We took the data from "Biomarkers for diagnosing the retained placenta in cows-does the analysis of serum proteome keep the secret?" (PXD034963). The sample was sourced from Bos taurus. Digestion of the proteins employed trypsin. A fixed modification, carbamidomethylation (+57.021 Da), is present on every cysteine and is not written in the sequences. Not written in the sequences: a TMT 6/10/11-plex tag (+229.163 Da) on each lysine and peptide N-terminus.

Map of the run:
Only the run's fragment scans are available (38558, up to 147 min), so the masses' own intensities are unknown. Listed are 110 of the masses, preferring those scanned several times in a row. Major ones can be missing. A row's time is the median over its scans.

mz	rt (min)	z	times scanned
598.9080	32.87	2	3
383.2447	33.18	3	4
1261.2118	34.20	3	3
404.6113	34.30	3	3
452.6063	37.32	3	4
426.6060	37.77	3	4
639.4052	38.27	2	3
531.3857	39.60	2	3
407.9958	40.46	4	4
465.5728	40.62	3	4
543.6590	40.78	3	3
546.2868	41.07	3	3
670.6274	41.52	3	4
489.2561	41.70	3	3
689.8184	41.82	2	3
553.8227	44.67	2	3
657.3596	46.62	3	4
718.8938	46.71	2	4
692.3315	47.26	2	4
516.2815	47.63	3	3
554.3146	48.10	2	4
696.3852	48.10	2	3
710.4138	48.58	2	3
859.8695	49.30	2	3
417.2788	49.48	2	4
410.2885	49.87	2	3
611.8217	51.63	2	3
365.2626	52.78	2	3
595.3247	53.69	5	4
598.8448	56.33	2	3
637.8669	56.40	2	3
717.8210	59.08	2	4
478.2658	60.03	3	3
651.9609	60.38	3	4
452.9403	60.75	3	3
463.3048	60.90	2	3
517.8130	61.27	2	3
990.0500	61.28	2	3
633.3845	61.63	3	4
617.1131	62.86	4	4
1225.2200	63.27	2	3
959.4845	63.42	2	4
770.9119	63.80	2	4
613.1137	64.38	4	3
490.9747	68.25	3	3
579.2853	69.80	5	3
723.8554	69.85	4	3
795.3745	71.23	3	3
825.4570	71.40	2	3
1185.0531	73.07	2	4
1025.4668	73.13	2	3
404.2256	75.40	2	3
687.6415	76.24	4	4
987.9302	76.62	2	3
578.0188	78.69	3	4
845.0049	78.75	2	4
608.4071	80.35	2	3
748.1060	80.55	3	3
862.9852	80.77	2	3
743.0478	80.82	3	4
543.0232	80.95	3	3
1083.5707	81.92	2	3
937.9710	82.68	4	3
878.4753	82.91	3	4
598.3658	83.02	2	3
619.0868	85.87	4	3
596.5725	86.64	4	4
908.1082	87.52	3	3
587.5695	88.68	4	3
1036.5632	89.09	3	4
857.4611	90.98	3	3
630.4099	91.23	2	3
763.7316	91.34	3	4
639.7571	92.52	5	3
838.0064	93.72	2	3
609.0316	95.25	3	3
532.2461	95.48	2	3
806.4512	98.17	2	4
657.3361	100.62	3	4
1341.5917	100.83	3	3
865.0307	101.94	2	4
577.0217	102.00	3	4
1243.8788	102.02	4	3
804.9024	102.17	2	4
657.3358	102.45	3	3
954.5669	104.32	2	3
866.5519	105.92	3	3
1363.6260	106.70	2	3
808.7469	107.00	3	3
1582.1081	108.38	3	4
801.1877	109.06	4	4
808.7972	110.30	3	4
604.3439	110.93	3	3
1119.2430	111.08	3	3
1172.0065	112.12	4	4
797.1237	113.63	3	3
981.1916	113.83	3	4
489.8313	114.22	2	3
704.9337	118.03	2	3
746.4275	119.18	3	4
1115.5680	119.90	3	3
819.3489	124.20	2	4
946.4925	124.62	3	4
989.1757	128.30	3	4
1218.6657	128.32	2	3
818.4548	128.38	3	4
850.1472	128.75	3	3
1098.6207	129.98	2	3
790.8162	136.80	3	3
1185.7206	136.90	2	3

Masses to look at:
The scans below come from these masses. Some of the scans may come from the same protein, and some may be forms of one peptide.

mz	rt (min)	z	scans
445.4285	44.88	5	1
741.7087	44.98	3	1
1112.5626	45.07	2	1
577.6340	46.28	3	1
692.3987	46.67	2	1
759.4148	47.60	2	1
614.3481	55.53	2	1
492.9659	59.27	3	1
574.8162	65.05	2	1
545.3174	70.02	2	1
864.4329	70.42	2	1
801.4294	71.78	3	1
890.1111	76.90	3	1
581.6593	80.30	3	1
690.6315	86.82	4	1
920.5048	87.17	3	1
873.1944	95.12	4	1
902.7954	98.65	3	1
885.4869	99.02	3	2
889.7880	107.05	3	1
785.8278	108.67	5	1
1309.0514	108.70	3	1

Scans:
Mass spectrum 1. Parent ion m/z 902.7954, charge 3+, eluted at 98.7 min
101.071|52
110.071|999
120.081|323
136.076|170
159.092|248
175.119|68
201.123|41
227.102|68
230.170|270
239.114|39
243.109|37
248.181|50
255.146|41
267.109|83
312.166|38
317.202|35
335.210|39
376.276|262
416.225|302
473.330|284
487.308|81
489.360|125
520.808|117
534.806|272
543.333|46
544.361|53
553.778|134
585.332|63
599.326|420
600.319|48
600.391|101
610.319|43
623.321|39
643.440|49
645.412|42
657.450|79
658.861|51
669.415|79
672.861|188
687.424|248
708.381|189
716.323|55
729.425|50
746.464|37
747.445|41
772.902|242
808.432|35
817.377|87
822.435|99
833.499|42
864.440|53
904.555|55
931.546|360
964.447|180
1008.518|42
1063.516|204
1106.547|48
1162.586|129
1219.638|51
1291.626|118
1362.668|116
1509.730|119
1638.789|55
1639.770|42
Peak identities: 110.071: Imm-H | 120.081: Imm-F | 175.119: y1 | 201.123: internal-IS | 230.170: tag ion | 239.114: internal-HE-28 | 255.146: y2-17 | 267.109: internal-HE | 312.166: y3-17 | 317.202: b1 | 416.225: y4 | 487.308: b3 | 534.806: b8^2+ | 599.326: b9^2+ | 600.391: b4 | 669.415: b5-18 | 672.861: b10^2+ | 687.424: b5 | 708.381: b11^2+ | 772.902: b12^2+ | 817.377: y8 | 822.435: b13^2+ | 931.546: b7 | 964.447: y9 | 1063.516: y10 | 1162.586: y11 | 1291.626: y12 | 1362.668: y13 | 1509.730: y14 | 1638.789: y15
Proposed peptide: SLGISPFHEFAEVVFTANDSGPR
Confidence: 0.99
Source protein: Transthyretin (TTR, O46375)

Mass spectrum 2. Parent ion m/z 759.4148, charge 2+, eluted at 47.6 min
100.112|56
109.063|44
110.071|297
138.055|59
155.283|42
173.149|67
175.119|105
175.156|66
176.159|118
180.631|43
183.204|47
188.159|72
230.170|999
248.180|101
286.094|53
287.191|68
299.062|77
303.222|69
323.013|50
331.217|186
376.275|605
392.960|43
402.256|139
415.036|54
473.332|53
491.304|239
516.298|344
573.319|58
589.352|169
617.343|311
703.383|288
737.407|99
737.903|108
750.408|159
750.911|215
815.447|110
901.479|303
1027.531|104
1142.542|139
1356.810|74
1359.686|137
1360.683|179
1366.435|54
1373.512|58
Peak identities: 230.170: tag ion | 303.222: a1 | 331.217: b1 | 376.275: y1 | 402.256: b2 | 491.304: y2 | 516.298: b3 | 589.352: a4 | 617.343: b4 | 703.383: y4 | 750.408: precursor-18^2+ | 750.911: precursor-17^2+ | 815.447: b6 | 901.479: y6 | 1027.531: b8 | 1142.542: b9
Proposed peptide: TANTPTPDDK
Confidence: 0.99
Source protein: Carboxypeptidase N catalytic chain (CPN1, Q2KJ83)

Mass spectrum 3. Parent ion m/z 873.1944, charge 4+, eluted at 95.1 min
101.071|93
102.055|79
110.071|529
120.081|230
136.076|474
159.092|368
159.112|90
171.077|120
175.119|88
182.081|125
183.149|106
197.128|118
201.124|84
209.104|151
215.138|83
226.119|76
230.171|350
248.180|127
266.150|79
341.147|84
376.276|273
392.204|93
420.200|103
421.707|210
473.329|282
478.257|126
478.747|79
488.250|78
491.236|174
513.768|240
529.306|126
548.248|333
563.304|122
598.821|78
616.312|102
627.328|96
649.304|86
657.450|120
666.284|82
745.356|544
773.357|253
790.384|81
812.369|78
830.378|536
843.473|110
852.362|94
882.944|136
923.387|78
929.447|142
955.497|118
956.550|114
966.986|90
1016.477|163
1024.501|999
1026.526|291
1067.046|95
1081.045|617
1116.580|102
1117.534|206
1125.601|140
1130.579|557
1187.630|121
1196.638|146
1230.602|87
Peak identities: 101.071: Imm-Q | 102.055: Imm-E | 110.071: Imm-H | 136.076: Imm-Y | 159.092: Imm-W | 182.081: y1 | 197.128: internal-LT-18 | 209.104: internal-HA | 215.138: internal-LT | 226.119: internal-PQ | 230.171: tag ion | 341.147: internal-GPAD | 420.200: internal-GPQH | 491.236: internal-PQHAG | 548.248: y5 | 616.312: b4 | 745.356: b5 | 773.357: y7 | 812.369: y8-18 | 830.378: y8 | 882.944: b15^2+ | 929.447: y9 | 955.497: b7 | 966.986: b17^2+ | 1016.477: y10 | 1024.501: b18^2+ | 1026.526: b8 | 1081.045: b19^2+ | 1117.534: y11 | 1125.601: b9 | 1130.579: b20^2+ | 1196.638: b10 | 1230.602: y12
Proposed peptide: AGEEEPLAVAWSTHGPADLVLTSVGPQHAGTY
Confidence: 0.99
Source protein: Alpha-1B-glycoprotein (A1BG, Q2KJF1)

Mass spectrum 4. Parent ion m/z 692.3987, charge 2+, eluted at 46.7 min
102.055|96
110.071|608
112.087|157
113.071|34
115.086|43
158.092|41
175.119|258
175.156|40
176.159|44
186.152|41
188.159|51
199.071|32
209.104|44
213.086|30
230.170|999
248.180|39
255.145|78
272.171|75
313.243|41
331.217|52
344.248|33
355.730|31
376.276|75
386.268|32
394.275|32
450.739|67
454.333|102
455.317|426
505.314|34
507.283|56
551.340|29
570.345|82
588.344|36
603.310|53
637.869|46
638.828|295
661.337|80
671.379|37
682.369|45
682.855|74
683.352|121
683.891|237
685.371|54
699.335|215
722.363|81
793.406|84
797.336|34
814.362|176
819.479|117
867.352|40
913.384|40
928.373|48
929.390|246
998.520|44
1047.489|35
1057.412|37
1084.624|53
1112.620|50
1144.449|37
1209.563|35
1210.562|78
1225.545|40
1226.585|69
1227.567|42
Peak identities: 102.055: Imm-E | 112.087: Imm-R-17 | 158.092: y1-17 | 175.119: y1 | 230.170: tag ion | 255.145: y2-17 | 272.171: y2 | 386.268: b1 | 450.739: b6^2+ | 507.283: b7^2+ | 683.891: precursor-17^2+ | 998.520: y9 | 1084.624: a8 | 1112.620: b8
Proposed peptide: RGAEEQLVPR
Confidence: 0.90
Source protein: Alpha-1B-glycoprotein (A1BG, Q2KJF1)

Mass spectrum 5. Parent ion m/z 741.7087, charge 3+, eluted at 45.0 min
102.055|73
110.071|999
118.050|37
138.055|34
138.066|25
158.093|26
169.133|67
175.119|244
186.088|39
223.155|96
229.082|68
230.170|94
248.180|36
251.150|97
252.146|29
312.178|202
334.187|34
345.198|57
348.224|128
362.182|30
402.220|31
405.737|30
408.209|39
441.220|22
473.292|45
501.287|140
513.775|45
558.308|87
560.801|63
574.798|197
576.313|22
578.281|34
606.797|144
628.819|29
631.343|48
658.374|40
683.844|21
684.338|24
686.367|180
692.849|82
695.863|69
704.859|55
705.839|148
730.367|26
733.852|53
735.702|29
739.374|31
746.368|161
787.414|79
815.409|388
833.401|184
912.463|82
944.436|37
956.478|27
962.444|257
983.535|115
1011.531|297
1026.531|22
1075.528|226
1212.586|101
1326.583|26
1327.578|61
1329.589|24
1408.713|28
Peak identities: 102.055: Imm-E | 110.071: Imm-H | 158.093: y1-17 | 175.119: y1 | 186.088: internal-GQ | 223.155: internal-HL-28 | 230.170: tag ion | 251.150: internal-HL | 312.178: y2 | 334.187: internal-PVH | 345.198: b1 | 402.220: b2 | 441.220: y3 | 473.292: a3 | 501.287: b3 | 558.308: b4 | 574.798: b9^2+ | 576.313: internal-PVHLE | 578.281: y4 | 606.797: y10^2+ | 631.343: b10^2+ | 658.374: a5 | 686.367: b5 | 695.863: b11^2+ | 704.859: y12^2+ | 730.367: b12-18^2+ | 735.702: precursor-18^3+ | 739.374: b12^2+ | 746.368: y6 | 787.414: a6 | 815.409: b6 | 833.401: y7 | 912.463: b7 | 944.436: y8-18 | 956.478: b16^2+ | 962.444: y8 | 983.535: a8 | 1011.531: b8 | 1075.528: y9 | 1212.586: y10 | 1408.713: y12
Proposed peptide: DGVGQEPVHLESPAHEHR
Confidence: 0.99
Source protein: Alpha-1B-glycoprotein (A1BG, Q2KJF1)

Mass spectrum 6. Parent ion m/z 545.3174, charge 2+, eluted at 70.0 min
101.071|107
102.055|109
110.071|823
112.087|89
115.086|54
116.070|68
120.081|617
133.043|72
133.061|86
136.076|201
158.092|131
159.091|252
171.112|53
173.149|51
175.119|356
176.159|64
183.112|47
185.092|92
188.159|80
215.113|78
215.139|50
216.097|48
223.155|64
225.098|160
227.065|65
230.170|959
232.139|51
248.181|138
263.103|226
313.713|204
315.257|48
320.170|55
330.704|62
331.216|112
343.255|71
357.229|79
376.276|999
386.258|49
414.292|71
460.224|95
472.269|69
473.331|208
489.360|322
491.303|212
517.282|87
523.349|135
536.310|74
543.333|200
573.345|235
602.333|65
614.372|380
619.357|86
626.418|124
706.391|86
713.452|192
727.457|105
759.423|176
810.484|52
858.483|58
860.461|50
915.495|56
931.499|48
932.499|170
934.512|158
Peak identities: 102.055: Imm-E | 112.087: Imm-R-17 | 158.092: y1-17 | 175.119: y1 | 215.113: y2-17 | 230.170: tag ion | 232.139: y2 | 315.257: a1 | 343.255: b1 | 517.282: y4 | 536.310: precursor-18^2+ | 573.345: b3 | 858.483: b5 | 915.495: b6
Proposed peptide: LTQ(+0.98)ERGR
Confidence: 0.35
Source protein: Nuclear mitotic apparatus protein 1 (NUMA1, A0ABI0P0E9), if the peptide is right

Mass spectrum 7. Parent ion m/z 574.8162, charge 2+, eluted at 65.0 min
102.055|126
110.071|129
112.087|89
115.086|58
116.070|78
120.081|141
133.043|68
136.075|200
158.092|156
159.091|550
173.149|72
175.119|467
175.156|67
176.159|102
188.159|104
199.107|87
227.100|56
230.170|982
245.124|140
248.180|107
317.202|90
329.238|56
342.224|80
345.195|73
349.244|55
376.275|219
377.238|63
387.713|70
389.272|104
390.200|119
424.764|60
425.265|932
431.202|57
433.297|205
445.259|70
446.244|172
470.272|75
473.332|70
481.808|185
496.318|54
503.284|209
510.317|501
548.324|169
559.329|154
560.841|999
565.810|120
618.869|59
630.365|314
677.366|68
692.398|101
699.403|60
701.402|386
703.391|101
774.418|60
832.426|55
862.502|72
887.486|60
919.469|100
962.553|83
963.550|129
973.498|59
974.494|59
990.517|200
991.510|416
Peak identities: 102.055: Imm-E | 112.087: Imm-R-17 | 158.092: y1-17 | 159.091: Imm-W | 175.119: y1 | 230.170: tag ion | 245.124: y2-17 | 317.202: b1 | 431.202: y3-17 | 446.244: b2 | 559.329: b3 | 565.810: precursor-18^2+ | 630.365: b4 | 701.402: b5 | 703.391: y6 | 832.426: y7 | 887.486: b6
Proposed peptide: SELAAWSR
Confidence: 0.99
Source protein: Alpha-1B-glycoprotein (A1BG, Q2KJF1)

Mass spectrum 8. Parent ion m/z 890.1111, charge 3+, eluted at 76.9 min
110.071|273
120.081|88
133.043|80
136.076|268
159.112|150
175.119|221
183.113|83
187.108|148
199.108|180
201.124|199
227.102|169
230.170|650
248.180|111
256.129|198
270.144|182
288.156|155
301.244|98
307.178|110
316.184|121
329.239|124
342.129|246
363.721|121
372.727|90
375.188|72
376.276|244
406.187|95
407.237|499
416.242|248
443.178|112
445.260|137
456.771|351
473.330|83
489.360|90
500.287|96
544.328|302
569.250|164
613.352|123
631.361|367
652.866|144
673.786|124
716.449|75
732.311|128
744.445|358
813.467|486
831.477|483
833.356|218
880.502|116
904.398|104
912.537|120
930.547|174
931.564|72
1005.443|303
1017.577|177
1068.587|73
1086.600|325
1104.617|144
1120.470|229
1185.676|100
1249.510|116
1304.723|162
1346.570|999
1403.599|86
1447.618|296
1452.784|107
Peak identities: 133.043: Imm-C(cam) | 136.076: Imm-Y | 175.119: y1 | 230.170: tag ion | 270.144: internal-SLS-18 | 288.156: internal-SLS | 375.188: internal-SLSS | 406.187: y3 | 445.260: b2 | 544.328: b3 | 569.250: y4 | 613.352: b4-18 | 631.361: b4 | 716.449: a5 | 732.311: y5 | 744.445: b5 | 813.467: b6-18 | 831.477: b6 | 833.356: y6 | 904.398: y7 | 1005.443: y8 | 1120.470: y9 | 1249.510: y10
Proposed peptide: SQVSLSLSSVTTEDTATYYCAR
Confidence: 0.90
Source protein: Ig-like domain-containing protein (A0AAA9SHI3)

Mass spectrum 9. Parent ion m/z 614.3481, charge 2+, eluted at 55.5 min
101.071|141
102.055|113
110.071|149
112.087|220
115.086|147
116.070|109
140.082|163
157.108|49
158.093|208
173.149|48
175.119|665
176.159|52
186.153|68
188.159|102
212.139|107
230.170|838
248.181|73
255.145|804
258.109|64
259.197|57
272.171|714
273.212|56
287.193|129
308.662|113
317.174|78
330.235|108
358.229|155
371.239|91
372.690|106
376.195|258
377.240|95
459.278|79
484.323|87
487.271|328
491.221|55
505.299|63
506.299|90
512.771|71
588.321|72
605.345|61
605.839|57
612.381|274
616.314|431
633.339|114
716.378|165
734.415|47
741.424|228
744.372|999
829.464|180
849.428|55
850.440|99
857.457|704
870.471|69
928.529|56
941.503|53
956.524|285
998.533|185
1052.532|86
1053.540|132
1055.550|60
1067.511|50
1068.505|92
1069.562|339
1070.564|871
Compared with scan 4, this peptide measures about 156.10 Da lighter. Recurring here: that scan's y1 and y2. Moved by the same mass: that scan's b8 to 956.524 (b7 here).
Peak identities: 101.071: Imm-Q | 102.055: Imm-E | 112.087: Imm-R-17 | 157.108: y1-18 | 158.093: y1-17 | 175.119: y1 | 230.170: tag ion | 255.145: y2-17 | 258.109: internal-EQ | 259.197: a1 | 272.171: y2 | 287.193: b1 | 330.235: a2 | 358.229: b2 | 371.239: y3 | 459.278: a3 | 484.323: y4 | 487.271: b3 | 588.321: a4 | 605.345: precursor-18^2+ | 605.839: precursor-17^2+ | 612.381: y5 | 616.314: b4 | 716.378: a5 | 741.424: y6 | 744.372: b5 | 829.464: a6 | 857.457: b6 | 870.471: y7 | 928.529: a7 | 941.503: y8 | 956.524: b7
Proposed peptide: GAEEQLVPR
Confidence: 0.99
Source protein: Alpha-1B-glycoprotein (A1BG, Q2KJF1)

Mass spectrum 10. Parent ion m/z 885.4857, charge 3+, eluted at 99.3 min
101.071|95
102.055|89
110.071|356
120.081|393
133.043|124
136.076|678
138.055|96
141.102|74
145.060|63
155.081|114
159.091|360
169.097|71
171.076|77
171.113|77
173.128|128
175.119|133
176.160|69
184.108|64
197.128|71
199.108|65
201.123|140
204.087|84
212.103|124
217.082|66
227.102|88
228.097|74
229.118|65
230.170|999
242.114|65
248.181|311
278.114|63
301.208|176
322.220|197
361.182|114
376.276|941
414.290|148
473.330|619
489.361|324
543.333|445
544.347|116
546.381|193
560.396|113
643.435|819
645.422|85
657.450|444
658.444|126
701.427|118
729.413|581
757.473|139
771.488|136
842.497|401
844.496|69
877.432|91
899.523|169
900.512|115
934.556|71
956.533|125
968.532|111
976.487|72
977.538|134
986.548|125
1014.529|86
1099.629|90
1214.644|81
Peak identities: 102.055: Imm-E | 136.076: Imm-Y | 159.091: Imm-W | 230.170: tag ion | 301.208: b1 | 376.276: y1 | 414.290: b2 | 489.361: y2 | 543.333: b3 | 560.396: y3 | 657.450: y4 | 729.413: b4 | 771.488: y5 | 842.497: b5 | 899.523: b6 | 934.556: y6
Proposed peptide: ALEWLGVIYSGGSTGYNPALK
Confidence: 0.90
Source protein: Ig-like domain-containing protein (A0AAA9SHI3)

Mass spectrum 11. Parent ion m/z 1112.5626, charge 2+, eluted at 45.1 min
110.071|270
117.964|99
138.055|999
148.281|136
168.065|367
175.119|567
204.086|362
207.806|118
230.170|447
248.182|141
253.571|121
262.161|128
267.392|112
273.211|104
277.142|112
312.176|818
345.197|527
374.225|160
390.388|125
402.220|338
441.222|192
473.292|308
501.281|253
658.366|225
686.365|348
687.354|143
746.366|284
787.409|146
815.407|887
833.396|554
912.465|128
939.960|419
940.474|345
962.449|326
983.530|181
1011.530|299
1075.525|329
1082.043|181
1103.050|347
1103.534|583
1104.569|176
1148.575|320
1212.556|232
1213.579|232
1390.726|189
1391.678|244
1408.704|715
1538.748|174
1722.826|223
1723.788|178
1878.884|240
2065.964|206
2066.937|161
Peak identities: 110.071: Imm-H | 175.119: y1 | 230.170: tag ion | 312.176: y2 | 345.197: b1 | 374.225: a2 | 402.220: b2 | 441.222: y3 | 473.292: a3 | 501.281: b3 | 658.366: a5 | 686.365: b5 | 687.354: b11-17^2+ | 746.366: y6 | 787.409: a6 | 815.407: b6 | 833.396: y7 | 912.465: b7 | 939.960: y17^2+ | 962.449: y8 | 983.530: a8 | 1011.530: b8 | 1075.525: y9 | 1103.050: precursor-18^2+ | 1103.534: precursor-17^2+ | 1148.575: b9 | 1390.726: b11 | 1391.678: y12-17 | 1408.704: y12 | 1722.826: y15 | 1878.884: y17
Proposed peptide: DGVGQEPVHLESPAHEHR isolated at M+1
Confidence: 0.99
Source protein: Alpha-1B-glycoprotein (A1BG, Q2KJF1)

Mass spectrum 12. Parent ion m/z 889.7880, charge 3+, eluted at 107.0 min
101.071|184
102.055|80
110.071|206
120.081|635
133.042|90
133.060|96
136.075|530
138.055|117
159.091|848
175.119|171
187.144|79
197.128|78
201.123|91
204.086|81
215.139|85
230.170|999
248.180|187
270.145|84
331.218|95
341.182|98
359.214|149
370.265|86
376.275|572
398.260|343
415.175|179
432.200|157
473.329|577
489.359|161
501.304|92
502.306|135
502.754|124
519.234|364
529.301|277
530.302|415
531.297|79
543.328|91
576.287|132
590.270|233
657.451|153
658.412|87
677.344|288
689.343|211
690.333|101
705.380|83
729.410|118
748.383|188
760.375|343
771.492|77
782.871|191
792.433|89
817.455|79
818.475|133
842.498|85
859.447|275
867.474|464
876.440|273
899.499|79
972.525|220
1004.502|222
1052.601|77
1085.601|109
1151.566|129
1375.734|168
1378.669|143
Peak identities: 101.071: Imm-Q | 120.081: Imm-F | 133.042: Imm-C(cam) | 159.091: Imm-W | 175.119: y1 | 230.170: tag ion | 415.175: y3-17 | 432.200: y3 | 519.234: y4 | 590.270: y5 | 677.344: b4 | 689.343: y6 | 748.383: b5 | 760.375: y7 | 859.447: y8 | 876.440: b6 | 972.525: y9 | 1004.502: b7 | 1085.601: y10 | 1151.566: b8 | 1378.669: b11-18
Proposed peptide: ANFDAQQFSGTWLLVAVASPCR
Confidence: 0.99
Source protein: Complement component C8 gamma chain (C8G, A0A3Q1MRQ2)

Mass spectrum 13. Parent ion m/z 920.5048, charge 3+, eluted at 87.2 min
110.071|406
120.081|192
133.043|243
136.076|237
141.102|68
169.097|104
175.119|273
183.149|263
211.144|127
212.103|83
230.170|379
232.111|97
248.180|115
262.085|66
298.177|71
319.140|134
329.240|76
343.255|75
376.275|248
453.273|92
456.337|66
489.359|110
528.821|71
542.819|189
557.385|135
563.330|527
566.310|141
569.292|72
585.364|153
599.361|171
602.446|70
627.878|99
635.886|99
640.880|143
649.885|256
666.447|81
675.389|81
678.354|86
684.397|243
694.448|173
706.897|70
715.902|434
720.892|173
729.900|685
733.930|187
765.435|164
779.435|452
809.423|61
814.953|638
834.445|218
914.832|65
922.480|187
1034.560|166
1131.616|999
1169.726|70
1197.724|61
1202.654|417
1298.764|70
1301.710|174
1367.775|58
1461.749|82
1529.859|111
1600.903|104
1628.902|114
Peak identities: 120.081: Imm-F | 133.043: Imm-C(cam) | 141.102: internal-AP-28 | 169.097: internal-AP | 175.119: y1 | 183.149: internal-PL-28 | 211.144: internal-PL | 230.170: tag ion | 262.085: internal-TC | 298.177: internal-PLS | 329.240: b1 | 542.819: b9^2+ | 563.330: y4 | 566.310: y10^2+ | 569.292: internal-PLSGVD | 599.361: b10^2+ | 640.880: b11-18^2+ | 649.885: b11^2+ | 678.354: y5 | 720.892: b12-18^2+ | 729.900: b12^2+ | 779.435: b13^2+ | 814.953: b14^2+ | 834.445: y7 | 914.832: precursor-17^3+ | 1034.560: y9 | 1131.616: y10 | 1169.726: a10 | 1197.724: b10 | 1202.654: y11 | 1298.764: b11 | 1301.710: y12 | 1461.749: y13 | 1600.903: a14 | 1628.902: b14
Proposed peptide: VLRPGSSASLTCVAPLSGVDFQLR
Confidence: 0.99
Source protein: Alpha-1B-glycoprotein (A1BG, Q2KJF1)

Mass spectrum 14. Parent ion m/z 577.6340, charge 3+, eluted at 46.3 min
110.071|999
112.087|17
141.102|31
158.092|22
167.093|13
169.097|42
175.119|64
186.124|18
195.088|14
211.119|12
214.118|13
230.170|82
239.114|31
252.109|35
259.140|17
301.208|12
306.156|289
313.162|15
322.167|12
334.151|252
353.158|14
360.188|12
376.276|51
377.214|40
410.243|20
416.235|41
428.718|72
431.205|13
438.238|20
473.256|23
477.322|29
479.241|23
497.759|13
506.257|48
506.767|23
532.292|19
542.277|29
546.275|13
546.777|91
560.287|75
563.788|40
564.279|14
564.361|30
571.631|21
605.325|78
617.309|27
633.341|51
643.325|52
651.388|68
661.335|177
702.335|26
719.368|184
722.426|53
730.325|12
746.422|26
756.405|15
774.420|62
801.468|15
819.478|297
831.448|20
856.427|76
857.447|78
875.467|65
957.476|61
Peak identities: 110.071: Imm-H | 112.087: Imm-R-17 | 158.092: y1-17 | 175.119: y1 | 186.124: internal-NV-28 | 211.119: internal-TH-28 | 214.118: internal-NV | 230.170: tag ion | 239.114: internal-TH | 252.109: internal-HN | 259.140: y2-17 | 301.208: b1 | 353.158: internal-THN | 360.188: y6^2+ | 377.214: y3 | 416.235: b2 | 428.718: y7^2+ | 473.256: b3 | 479.241: y8^2+ | 497.759: b8-18^2+ | 506.257: y4 | 506.767: b8^2+ | 532.292: a4 | 542.277: b4-18 | 560.287: b4 | 563.788: b9^2+ | 571.631: precursor-18^3+ | 605.325: y5 | 633.341: a5 | 643.325: b5-18 | 661.335: b5 | 702.335: y6-17 | 719.368: y6 | 746.422: a6 | 756.405: b6-18 | 774.420: b6 | 856.427: y7 | 875.467: b7 | 957.476: y8
Proposed peptide: ADGSTITHNVETTR
Confidence: 0.75

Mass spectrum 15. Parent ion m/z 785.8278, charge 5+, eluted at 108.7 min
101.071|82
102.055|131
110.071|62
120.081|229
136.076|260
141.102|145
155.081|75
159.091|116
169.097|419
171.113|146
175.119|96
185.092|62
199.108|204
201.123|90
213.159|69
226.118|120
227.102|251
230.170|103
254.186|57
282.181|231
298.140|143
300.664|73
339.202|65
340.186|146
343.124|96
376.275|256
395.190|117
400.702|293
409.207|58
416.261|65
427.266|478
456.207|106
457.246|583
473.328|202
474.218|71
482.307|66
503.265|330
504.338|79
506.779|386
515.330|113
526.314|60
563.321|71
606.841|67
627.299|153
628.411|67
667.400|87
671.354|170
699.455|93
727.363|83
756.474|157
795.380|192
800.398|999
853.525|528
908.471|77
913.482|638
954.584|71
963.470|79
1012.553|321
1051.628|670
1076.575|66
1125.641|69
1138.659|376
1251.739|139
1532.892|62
Peak identities: 101.071: Imm-Q | 102.055: Imm-E | 141.102: internal-AP-28 | 155.081: internal-PG | 169.097: internal-AP | 171.113: internal-PT-28 | 175.119: y1 | 185.092: internal-SP | 199.108: internal-PT | 201.123: internal-LS | 213.159: internal-LV | 226.118: internal-PGA | 227.102: internal-PE | 230.170: tag ion | 282.181: internal-LPA | 298.140: internal-PAE | 339.202: internal-PGAL | 340.186: internal-PEL | 395.190: internal-PAPE | 416.261: y3 | 427.266: y8^2+ | 503.265: b3 | 515.330: y4 | 526.314: y10^2+ | 627.299: internal-PELSAE | 628.411: y5 | 671.354: b5 | 699.455: y6 | 756.474: y7 | 800.398: b6 | 853.525: y8 | 913.482: b7 | 954.584: y9 | 1012.553: b8 | 1051.628: y10 | 1125.641: b9 | 1138.659: y11 | 1251.739: y12
Proposed peptide: DSAPAELVLSDGTLPAPELSAEPAILSPTPGALVQLR
Confidence: 0.90
Source protein: Alpha-1B-glycoprotein (A1BG, Q2KJF1)

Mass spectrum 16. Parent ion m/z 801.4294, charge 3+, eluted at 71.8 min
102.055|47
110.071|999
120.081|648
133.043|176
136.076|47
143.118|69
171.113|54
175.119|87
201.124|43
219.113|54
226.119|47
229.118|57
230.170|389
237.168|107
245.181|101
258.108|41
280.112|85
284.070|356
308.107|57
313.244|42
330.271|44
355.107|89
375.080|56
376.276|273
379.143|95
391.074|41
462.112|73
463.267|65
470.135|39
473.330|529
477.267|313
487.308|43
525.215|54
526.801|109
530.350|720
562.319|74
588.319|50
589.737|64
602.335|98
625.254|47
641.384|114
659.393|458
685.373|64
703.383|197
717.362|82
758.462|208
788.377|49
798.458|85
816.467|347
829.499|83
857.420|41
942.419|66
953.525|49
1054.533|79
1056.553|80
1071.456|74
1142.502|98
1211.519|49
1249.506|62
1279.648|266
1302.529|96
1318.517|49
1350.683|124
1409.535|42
Peak identities: 102.055: Imm-E | 110.071: Imm-H | 120.081: Imm-F | 175.119: y1 | 230.170: tag ion | 477.267: b7^2+ | 526.801: b8^2+ | 562.319: b9^2+ | 602.335: b4 | 685.373: b5-18 | 703.383: b5 | 798.458: b6-18 | 816.467: b6 | 953.525: b7 | 1054.533: y10 | 1279.648: y12 | 1350.683: y13
Proposed peptide: AEATTLHVAPQGSAMVVSTFR
Confidence: 0.90
Source protein: Complement component C8 gamma chain (C8G, A0A3Q1MRQ2)

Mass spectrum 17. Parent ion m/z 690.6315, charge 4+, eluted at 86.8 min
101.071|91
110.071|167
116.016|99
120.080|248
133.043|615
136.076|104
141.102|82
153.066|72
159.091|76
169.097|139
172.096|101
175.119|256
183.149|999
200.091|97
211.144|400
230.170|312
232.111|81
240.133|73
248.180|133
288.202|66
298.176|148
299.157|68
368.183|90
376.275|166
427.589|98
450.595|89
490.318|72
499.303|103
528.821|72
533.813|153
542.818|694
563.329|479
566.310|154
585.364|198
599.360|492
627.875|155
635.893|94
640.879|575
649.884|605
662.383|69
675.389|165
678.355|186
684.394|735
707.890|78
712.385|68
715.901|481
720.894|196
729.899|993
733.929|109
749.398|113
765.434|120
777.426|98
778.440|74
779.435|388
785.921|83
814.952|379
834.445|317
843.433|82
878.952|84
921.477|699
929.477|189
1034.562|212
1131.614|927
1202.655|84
Same neutral mass as scan 13, in a different charge state and at about the same time. Shared peaks include scan 13's y1, y4, y5, y7, y9, y10, y10^2+ and y11.
Peak identities: 101.071: Imm-Q | 120.080: Imm-F | 133.043: Imm-C(cam) | 141.102: internal-AP-28 | 169.097: internal-AP | 175.119: y1 | 183.149: internal-PL-28 | 211.144: internal-PL | 230.170: tag ion | 288.202: y2 | 298.176: internal-PLS | 499.303: b8^2+ | 533.813: b9-18^2+ | 542.818: b9^2+ | 563.329: y4 | 566.310: y10^2+ | 599.360: b10^2+ | 640.879: b11-18^2+ | 649.884: b11^2+ | 678.355: y5 | 720.894: b12-18^2+ | 729.899: b12^2+ | 777.426: y6 | 779.435: b13^2+ | 814.952: b14^2+ | 834.445: y7 | 921.477: y8 | 1034.562: y9 | 1131.614: y10 | 1202.655: y11
Proposed peptide: VLRPGSSASLTCVAPLSGVDFQLR
Confidence: 0.99
Source protein: Alpha-1B-glycoprotein (A1BG, Q2KJF1)

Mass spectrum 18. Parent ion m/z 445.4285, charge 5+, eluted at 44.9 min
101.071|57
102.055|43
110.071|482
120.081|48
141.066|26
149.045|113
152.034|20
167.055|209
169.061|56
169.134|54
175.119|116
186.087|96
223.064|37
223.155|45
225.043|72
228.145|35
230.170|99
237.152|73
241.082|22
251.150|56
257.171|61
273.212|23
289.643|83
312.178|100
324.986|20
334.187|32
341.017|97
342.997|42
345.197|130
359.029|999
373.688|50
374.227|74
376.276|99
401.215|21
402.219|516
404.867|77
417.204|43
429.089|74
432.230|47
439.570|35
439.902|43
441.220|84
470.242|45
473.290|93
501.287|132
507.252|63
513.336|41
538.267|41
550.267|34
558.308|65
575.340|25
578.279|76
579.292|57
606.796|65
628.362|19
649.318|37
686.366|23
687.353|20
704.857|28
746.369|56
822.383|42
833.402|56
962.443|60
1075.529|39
Same neutral mass as scan 5, in a different charge state and at about the same time. Shared peaks include scan 5's y3, y4, y6, y7, y8, y9, y10^2+ and y12^2+.
Peak identities: 101.071: Imm-Q | 102.055: Imm-E | 110.071: Imm-H | 175.119: y1 | 186.087: internal-GQ | 223.155: internal-HL-28 | 230.170: tag ion | 251.150: internal-HL | 289.643: y4^2+ | 312.178: y2 | 334.187: internal-PVH | 345.197: b1 | 373.688: y6^2+ | 374.227: a2 | 402.219: b2 | 404.867: y10^3+ | 417.204: y7^2+ | 441.220: y3 | 470.242: y12^3+ | 473.290: a3 | 501.287: b3 | 538.267: y9^2+ | 558.308: b4 | 578.279: y4 | 606.796: y10^2+ | 649.318: y5 | 686.366: b5 | 687.353: b11-17^2+ | 704.857: y12^2+ | 746.369: y6 | 833.402: y7 | 962.443: y8 | 1075.529: y9
Proposed peptide: DGVGQEPVHLESPAHEHR
Confidence: 0.99
Source protein: Alpha-1B-glycoprotein (A1BG, Q2KJF1)

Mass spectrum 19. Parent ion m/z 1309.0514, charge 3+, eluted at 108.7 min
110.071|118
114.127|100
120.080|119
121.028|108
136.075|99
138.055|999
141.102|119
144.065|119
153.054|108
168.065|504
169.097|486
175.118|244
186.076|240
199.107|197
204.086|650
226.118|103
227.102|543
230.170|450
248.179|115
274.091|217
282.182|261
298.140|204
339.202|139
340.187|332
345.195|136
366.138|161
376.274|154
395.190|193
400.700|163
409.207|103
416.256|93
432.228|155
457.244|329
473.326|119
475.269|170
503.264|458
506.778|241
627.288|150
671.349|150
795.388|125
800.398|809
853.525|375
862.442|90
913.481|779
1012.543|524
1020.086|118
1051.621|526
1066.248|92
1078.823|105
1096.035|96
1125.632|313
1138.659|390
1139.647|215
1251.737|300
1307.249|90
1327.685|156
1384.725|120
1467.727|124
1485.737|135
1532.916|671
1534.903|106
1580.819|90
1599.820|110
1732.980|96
Same neutral mass as scan 15, in a different charge state and at about the same time. The peaks in common include that scan's b8, b9, y1, y3, y8, y10, y11 and y12.
Peak identities: 141.102: internal-AP-28 | 169.097: internal-AP | 175.118: y1 | 199.107: internal-PT | 226.118: internal-PGA | 227.102: internal-PE | 230.170: tag ion | 282.182: internal-LPA | 298.140: internal-PAE | 339.202: internal-PGAL | 340.187: internal-PEL | 345.195: b1 | 395.190: internal-PAPE | 416.256: y3 | 432.228: b2 | 475.269: a3 | 503.264: b3 | 671.349: b5 | 800.398: b6 | 853.525: y8 | 913.481: b7 | 1012.543: b8 | 1051.621: y10 | 1125.632: b9 | 1138.659: y11 | 1251.737: y12 | 1327.685: b11 | 1384.725: b12 | 1467.727: b13-18 | 1485.737: b13 | 1532.916: y15 | 1580.819: b14-18 | 1732.980: y17
Proposed peptide: DSAPAELVLSDGTLPAPELSAEPAILSPTPGALVQLR
Confidence: 0.99
Source protein: Alpha-1B-glycoprotein (A1BG, Q2KJF1)

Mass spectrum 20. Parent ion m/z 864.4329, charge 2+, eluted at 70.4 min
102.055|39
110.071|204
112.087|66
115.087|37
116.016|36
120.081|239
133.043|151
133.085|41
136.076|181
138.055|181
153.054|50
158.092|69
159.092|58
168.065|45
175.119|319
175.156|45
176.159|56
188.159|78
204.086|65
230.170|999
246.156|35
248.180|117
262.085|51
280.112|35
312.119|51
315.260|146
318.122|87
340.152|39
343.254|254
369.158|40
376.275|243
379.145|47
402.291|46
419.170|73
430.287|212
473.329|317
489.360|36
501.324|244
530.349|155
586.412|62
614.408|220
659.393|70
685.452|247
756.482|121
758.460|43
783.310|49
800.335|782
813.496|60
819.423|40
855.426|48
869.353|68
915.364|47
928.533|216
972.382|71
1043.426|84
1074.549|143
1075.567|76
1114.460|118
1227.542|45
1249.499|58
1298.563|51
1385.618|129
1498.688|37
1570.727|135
Peak identities: 112.087: Imm-R-17 | 133.043: Imm-C(cam) | 136.076: Imm-Y | 158.092: y1-17 | 175.119: y1 | 230.170: tag ion | 262.085: internal-TC | 315.260: a1 | 318.122: y2-17 | 343.254: b1 | 402.291: a2 | 419.170: y3-17 | 430.287: b2 | 473.329: a3 | 501.324: b3 | 586.412: a4 | 614.408: b4 | 685.452: b5 | 756.482: b6 | 783.310: y7-17 | 800.335: y7 | 813.496: b7 | 855.426: precursor-18^2+ | 915.364: y8 | 928.533: b8 | 972.382: y9 | 1043.426: y10 | 1114.460: y11 | 1227.542: y12 | 1385.618: y14
Proposed peptide: LSALAAGDGSGYTCR
Confidence: 0.99
Source protein: Alpha-1B-glycoprotein (A1BG, Q2KJF1)

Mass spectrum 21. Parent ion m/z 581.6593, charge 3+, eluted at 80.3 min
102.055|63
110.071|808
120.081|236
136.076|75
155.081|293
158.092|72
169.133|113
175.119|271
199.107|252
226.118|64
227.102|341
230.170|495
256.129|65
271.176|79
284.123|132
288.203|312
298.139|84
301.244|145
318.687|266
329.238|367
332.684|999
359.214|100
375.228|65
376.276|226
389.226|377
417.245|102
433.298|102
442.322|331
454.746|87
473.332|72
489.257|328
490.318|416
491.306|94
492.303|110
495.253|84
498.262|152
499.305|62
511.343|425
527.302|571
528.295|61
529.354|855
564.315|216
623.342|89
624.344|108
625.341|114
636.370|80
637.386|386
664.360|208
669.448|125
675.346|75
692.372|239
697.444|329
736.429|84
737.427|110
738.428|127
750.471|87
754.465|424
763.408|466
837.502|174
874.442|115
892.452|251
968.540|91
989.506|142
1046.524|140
Peak identities: 102.055: Imm-E | 120.081: Imm-F | 158.092: y1-17 | 175.119: y1 | 226.118: internal-PAG | 230.170: tag ion | 256.129: internal-SPA | 271.176: y2-17 | 284.123: internal-GPE | 288.203: y2 | 298.139: internal-PEA | 301.244: a1 | 329.238: b1 | 417.245: y3 | 442.322: b2 | 495.253: y8^2+ | 511.343: b3-18 | 529.354: b3 | 564.315: y4 | 669.448: a5 | 675.346: y5-17 | 692.372: y5 | 697.444: b5 | 754.465: b6 | 763.408: y6 | 874.442: y7-18 | 892.452: y7 | 989.506: y8 | 1046.524: y9
Proposed peptide: VLSPAGPEAQFELR
Confidence: 0.99
Source protein: Alpha-1B-glycoprotein (A1BG, Q2KJF1)

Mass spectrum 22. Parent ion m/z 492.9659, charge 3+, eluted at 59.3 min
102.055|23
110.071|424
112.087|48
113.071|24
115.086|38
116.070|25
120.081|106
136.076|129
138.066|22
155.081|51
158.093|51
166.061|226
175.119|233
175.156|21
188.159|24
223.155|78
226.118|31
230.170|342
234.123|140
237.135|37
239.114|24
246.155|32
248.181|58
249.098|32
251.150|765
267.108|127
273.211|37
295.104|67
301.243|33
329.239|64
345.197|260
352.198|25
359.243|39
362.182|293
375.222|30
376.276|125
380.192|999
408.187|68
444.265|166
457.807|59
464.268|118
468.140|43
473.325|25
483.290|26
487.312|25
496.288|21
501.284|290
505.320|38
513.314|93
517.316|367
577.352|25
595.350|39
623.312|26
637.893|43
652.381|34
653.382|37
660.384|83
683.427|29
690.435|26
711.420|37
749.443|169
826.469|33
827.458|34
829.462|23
Peak identities: 112.087: Imm-R-17 | 158.093: y1-17 | 175.119: y1 | 230.170: tag ion | 301.243: a1 | 329.239: b1 | 375.222: y6-17^2+ | 444.265: b2 | 496.288: y4-17 | 501.284: b3 | 513.314: y4 | 517.316: y9^2+ | 595.350: b9^2+ | 652.381: y5-17 | 683.427: a5 | 711.420: b5 | 749.443: y6-17
Proposed peptide: VDGPLPRPQLR
Confidence: 0.99
Source protein: Alpha-1B-glycoprotein (A1BG, Q2KJF1)

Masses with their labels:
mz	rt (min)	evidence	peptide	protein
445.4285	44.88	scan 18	DGVGQEPVHLESPAHEHR	A1BG
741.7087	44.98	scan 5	DGVGQEPVHLESPAHEHR	A1BG
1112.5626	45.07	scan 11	DGVGQEPVHLESPAHEHR isolated at M+1	A1BG
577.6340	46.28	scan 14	ADGSTITHNVETTR (uncertain)	-
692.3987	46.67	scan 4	RGAEEQLVPR	A1BG
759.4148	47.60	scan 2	TANTPTPDDK	CPN1
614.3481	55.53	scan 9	GAEEQLVPR	A1BG
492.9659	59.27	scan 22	VDGPLPRPQLR	A1BG
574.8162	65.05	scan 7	SELAAWSR	A1BG
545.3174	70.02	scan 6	LTQ(+0.98)ERGR (only a guess)	NUMA1, if the peptide is right
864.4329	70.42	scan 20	LSALAAGDGSGYTCR	A1BG
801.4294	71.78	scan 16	AEATTLHVAPQGSAMVVSTFR	C8G
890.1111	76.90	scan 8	SQVSLSLSSVTTEDTATYYCAR	Ig-like domain-containing protein (A0AAA9SHI3)
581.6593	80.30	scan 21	VLSPAGPEAQFELR	A1BG
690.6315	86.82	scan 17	VLRPGSSASLTCVAPLSGVDFQLR	A1BG
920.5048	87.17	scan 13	VLRPGSSASLTCVAPLSGVDFQLR	A1BG
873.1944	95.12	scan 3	AGEEEPLAVAWSTHGPADLVLTSVGPQHAGTY	A1BG
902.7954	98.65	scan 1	SLGISPFHEFAEVVFTANDSGPR	TTR
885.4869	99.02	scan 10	ALEWLGVIYSGGSTGYNPALK	Ig-like domain-containing protein (A0AAA9SHI3)
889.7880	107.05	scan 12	ANFDAQQFSGTWLLVAVASPCR	C8G
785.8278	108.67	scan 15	DSAPAELVLSDGTLPAPELSAEPAILSPTPGALVQLR	A1BG
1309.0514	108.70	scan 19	DSAPAELVLSDGTLPAPELSAEPAILSPTPGALVQLR	A1BG

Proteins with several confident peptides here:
- Scans 3, 4, 5, 7, 9, 11, 13, 15, 17, 18, 19, 20, 21 and 22: 10 peptides of Alpha-1B-glycoprotein (A1BG, Q2KJF1). These scans cover residues 63-80, 224-257, 269-283, 288-332, 357-370, 404-414 and 445-476 of its 503 residues.
- Scans 8 and 10: 2 peptides of Ig-like domain-containing protein (A0AAA9SHI3). These scans cover residues 63-83 and 95-116 of its 205 residues.
- Scans 12 and 16: 2 peptides of Complement component C8 gamma chain (C8G, A0A3Q1MRQ2). These scans cover residues 190-211 and 220-240 of its 352 residues.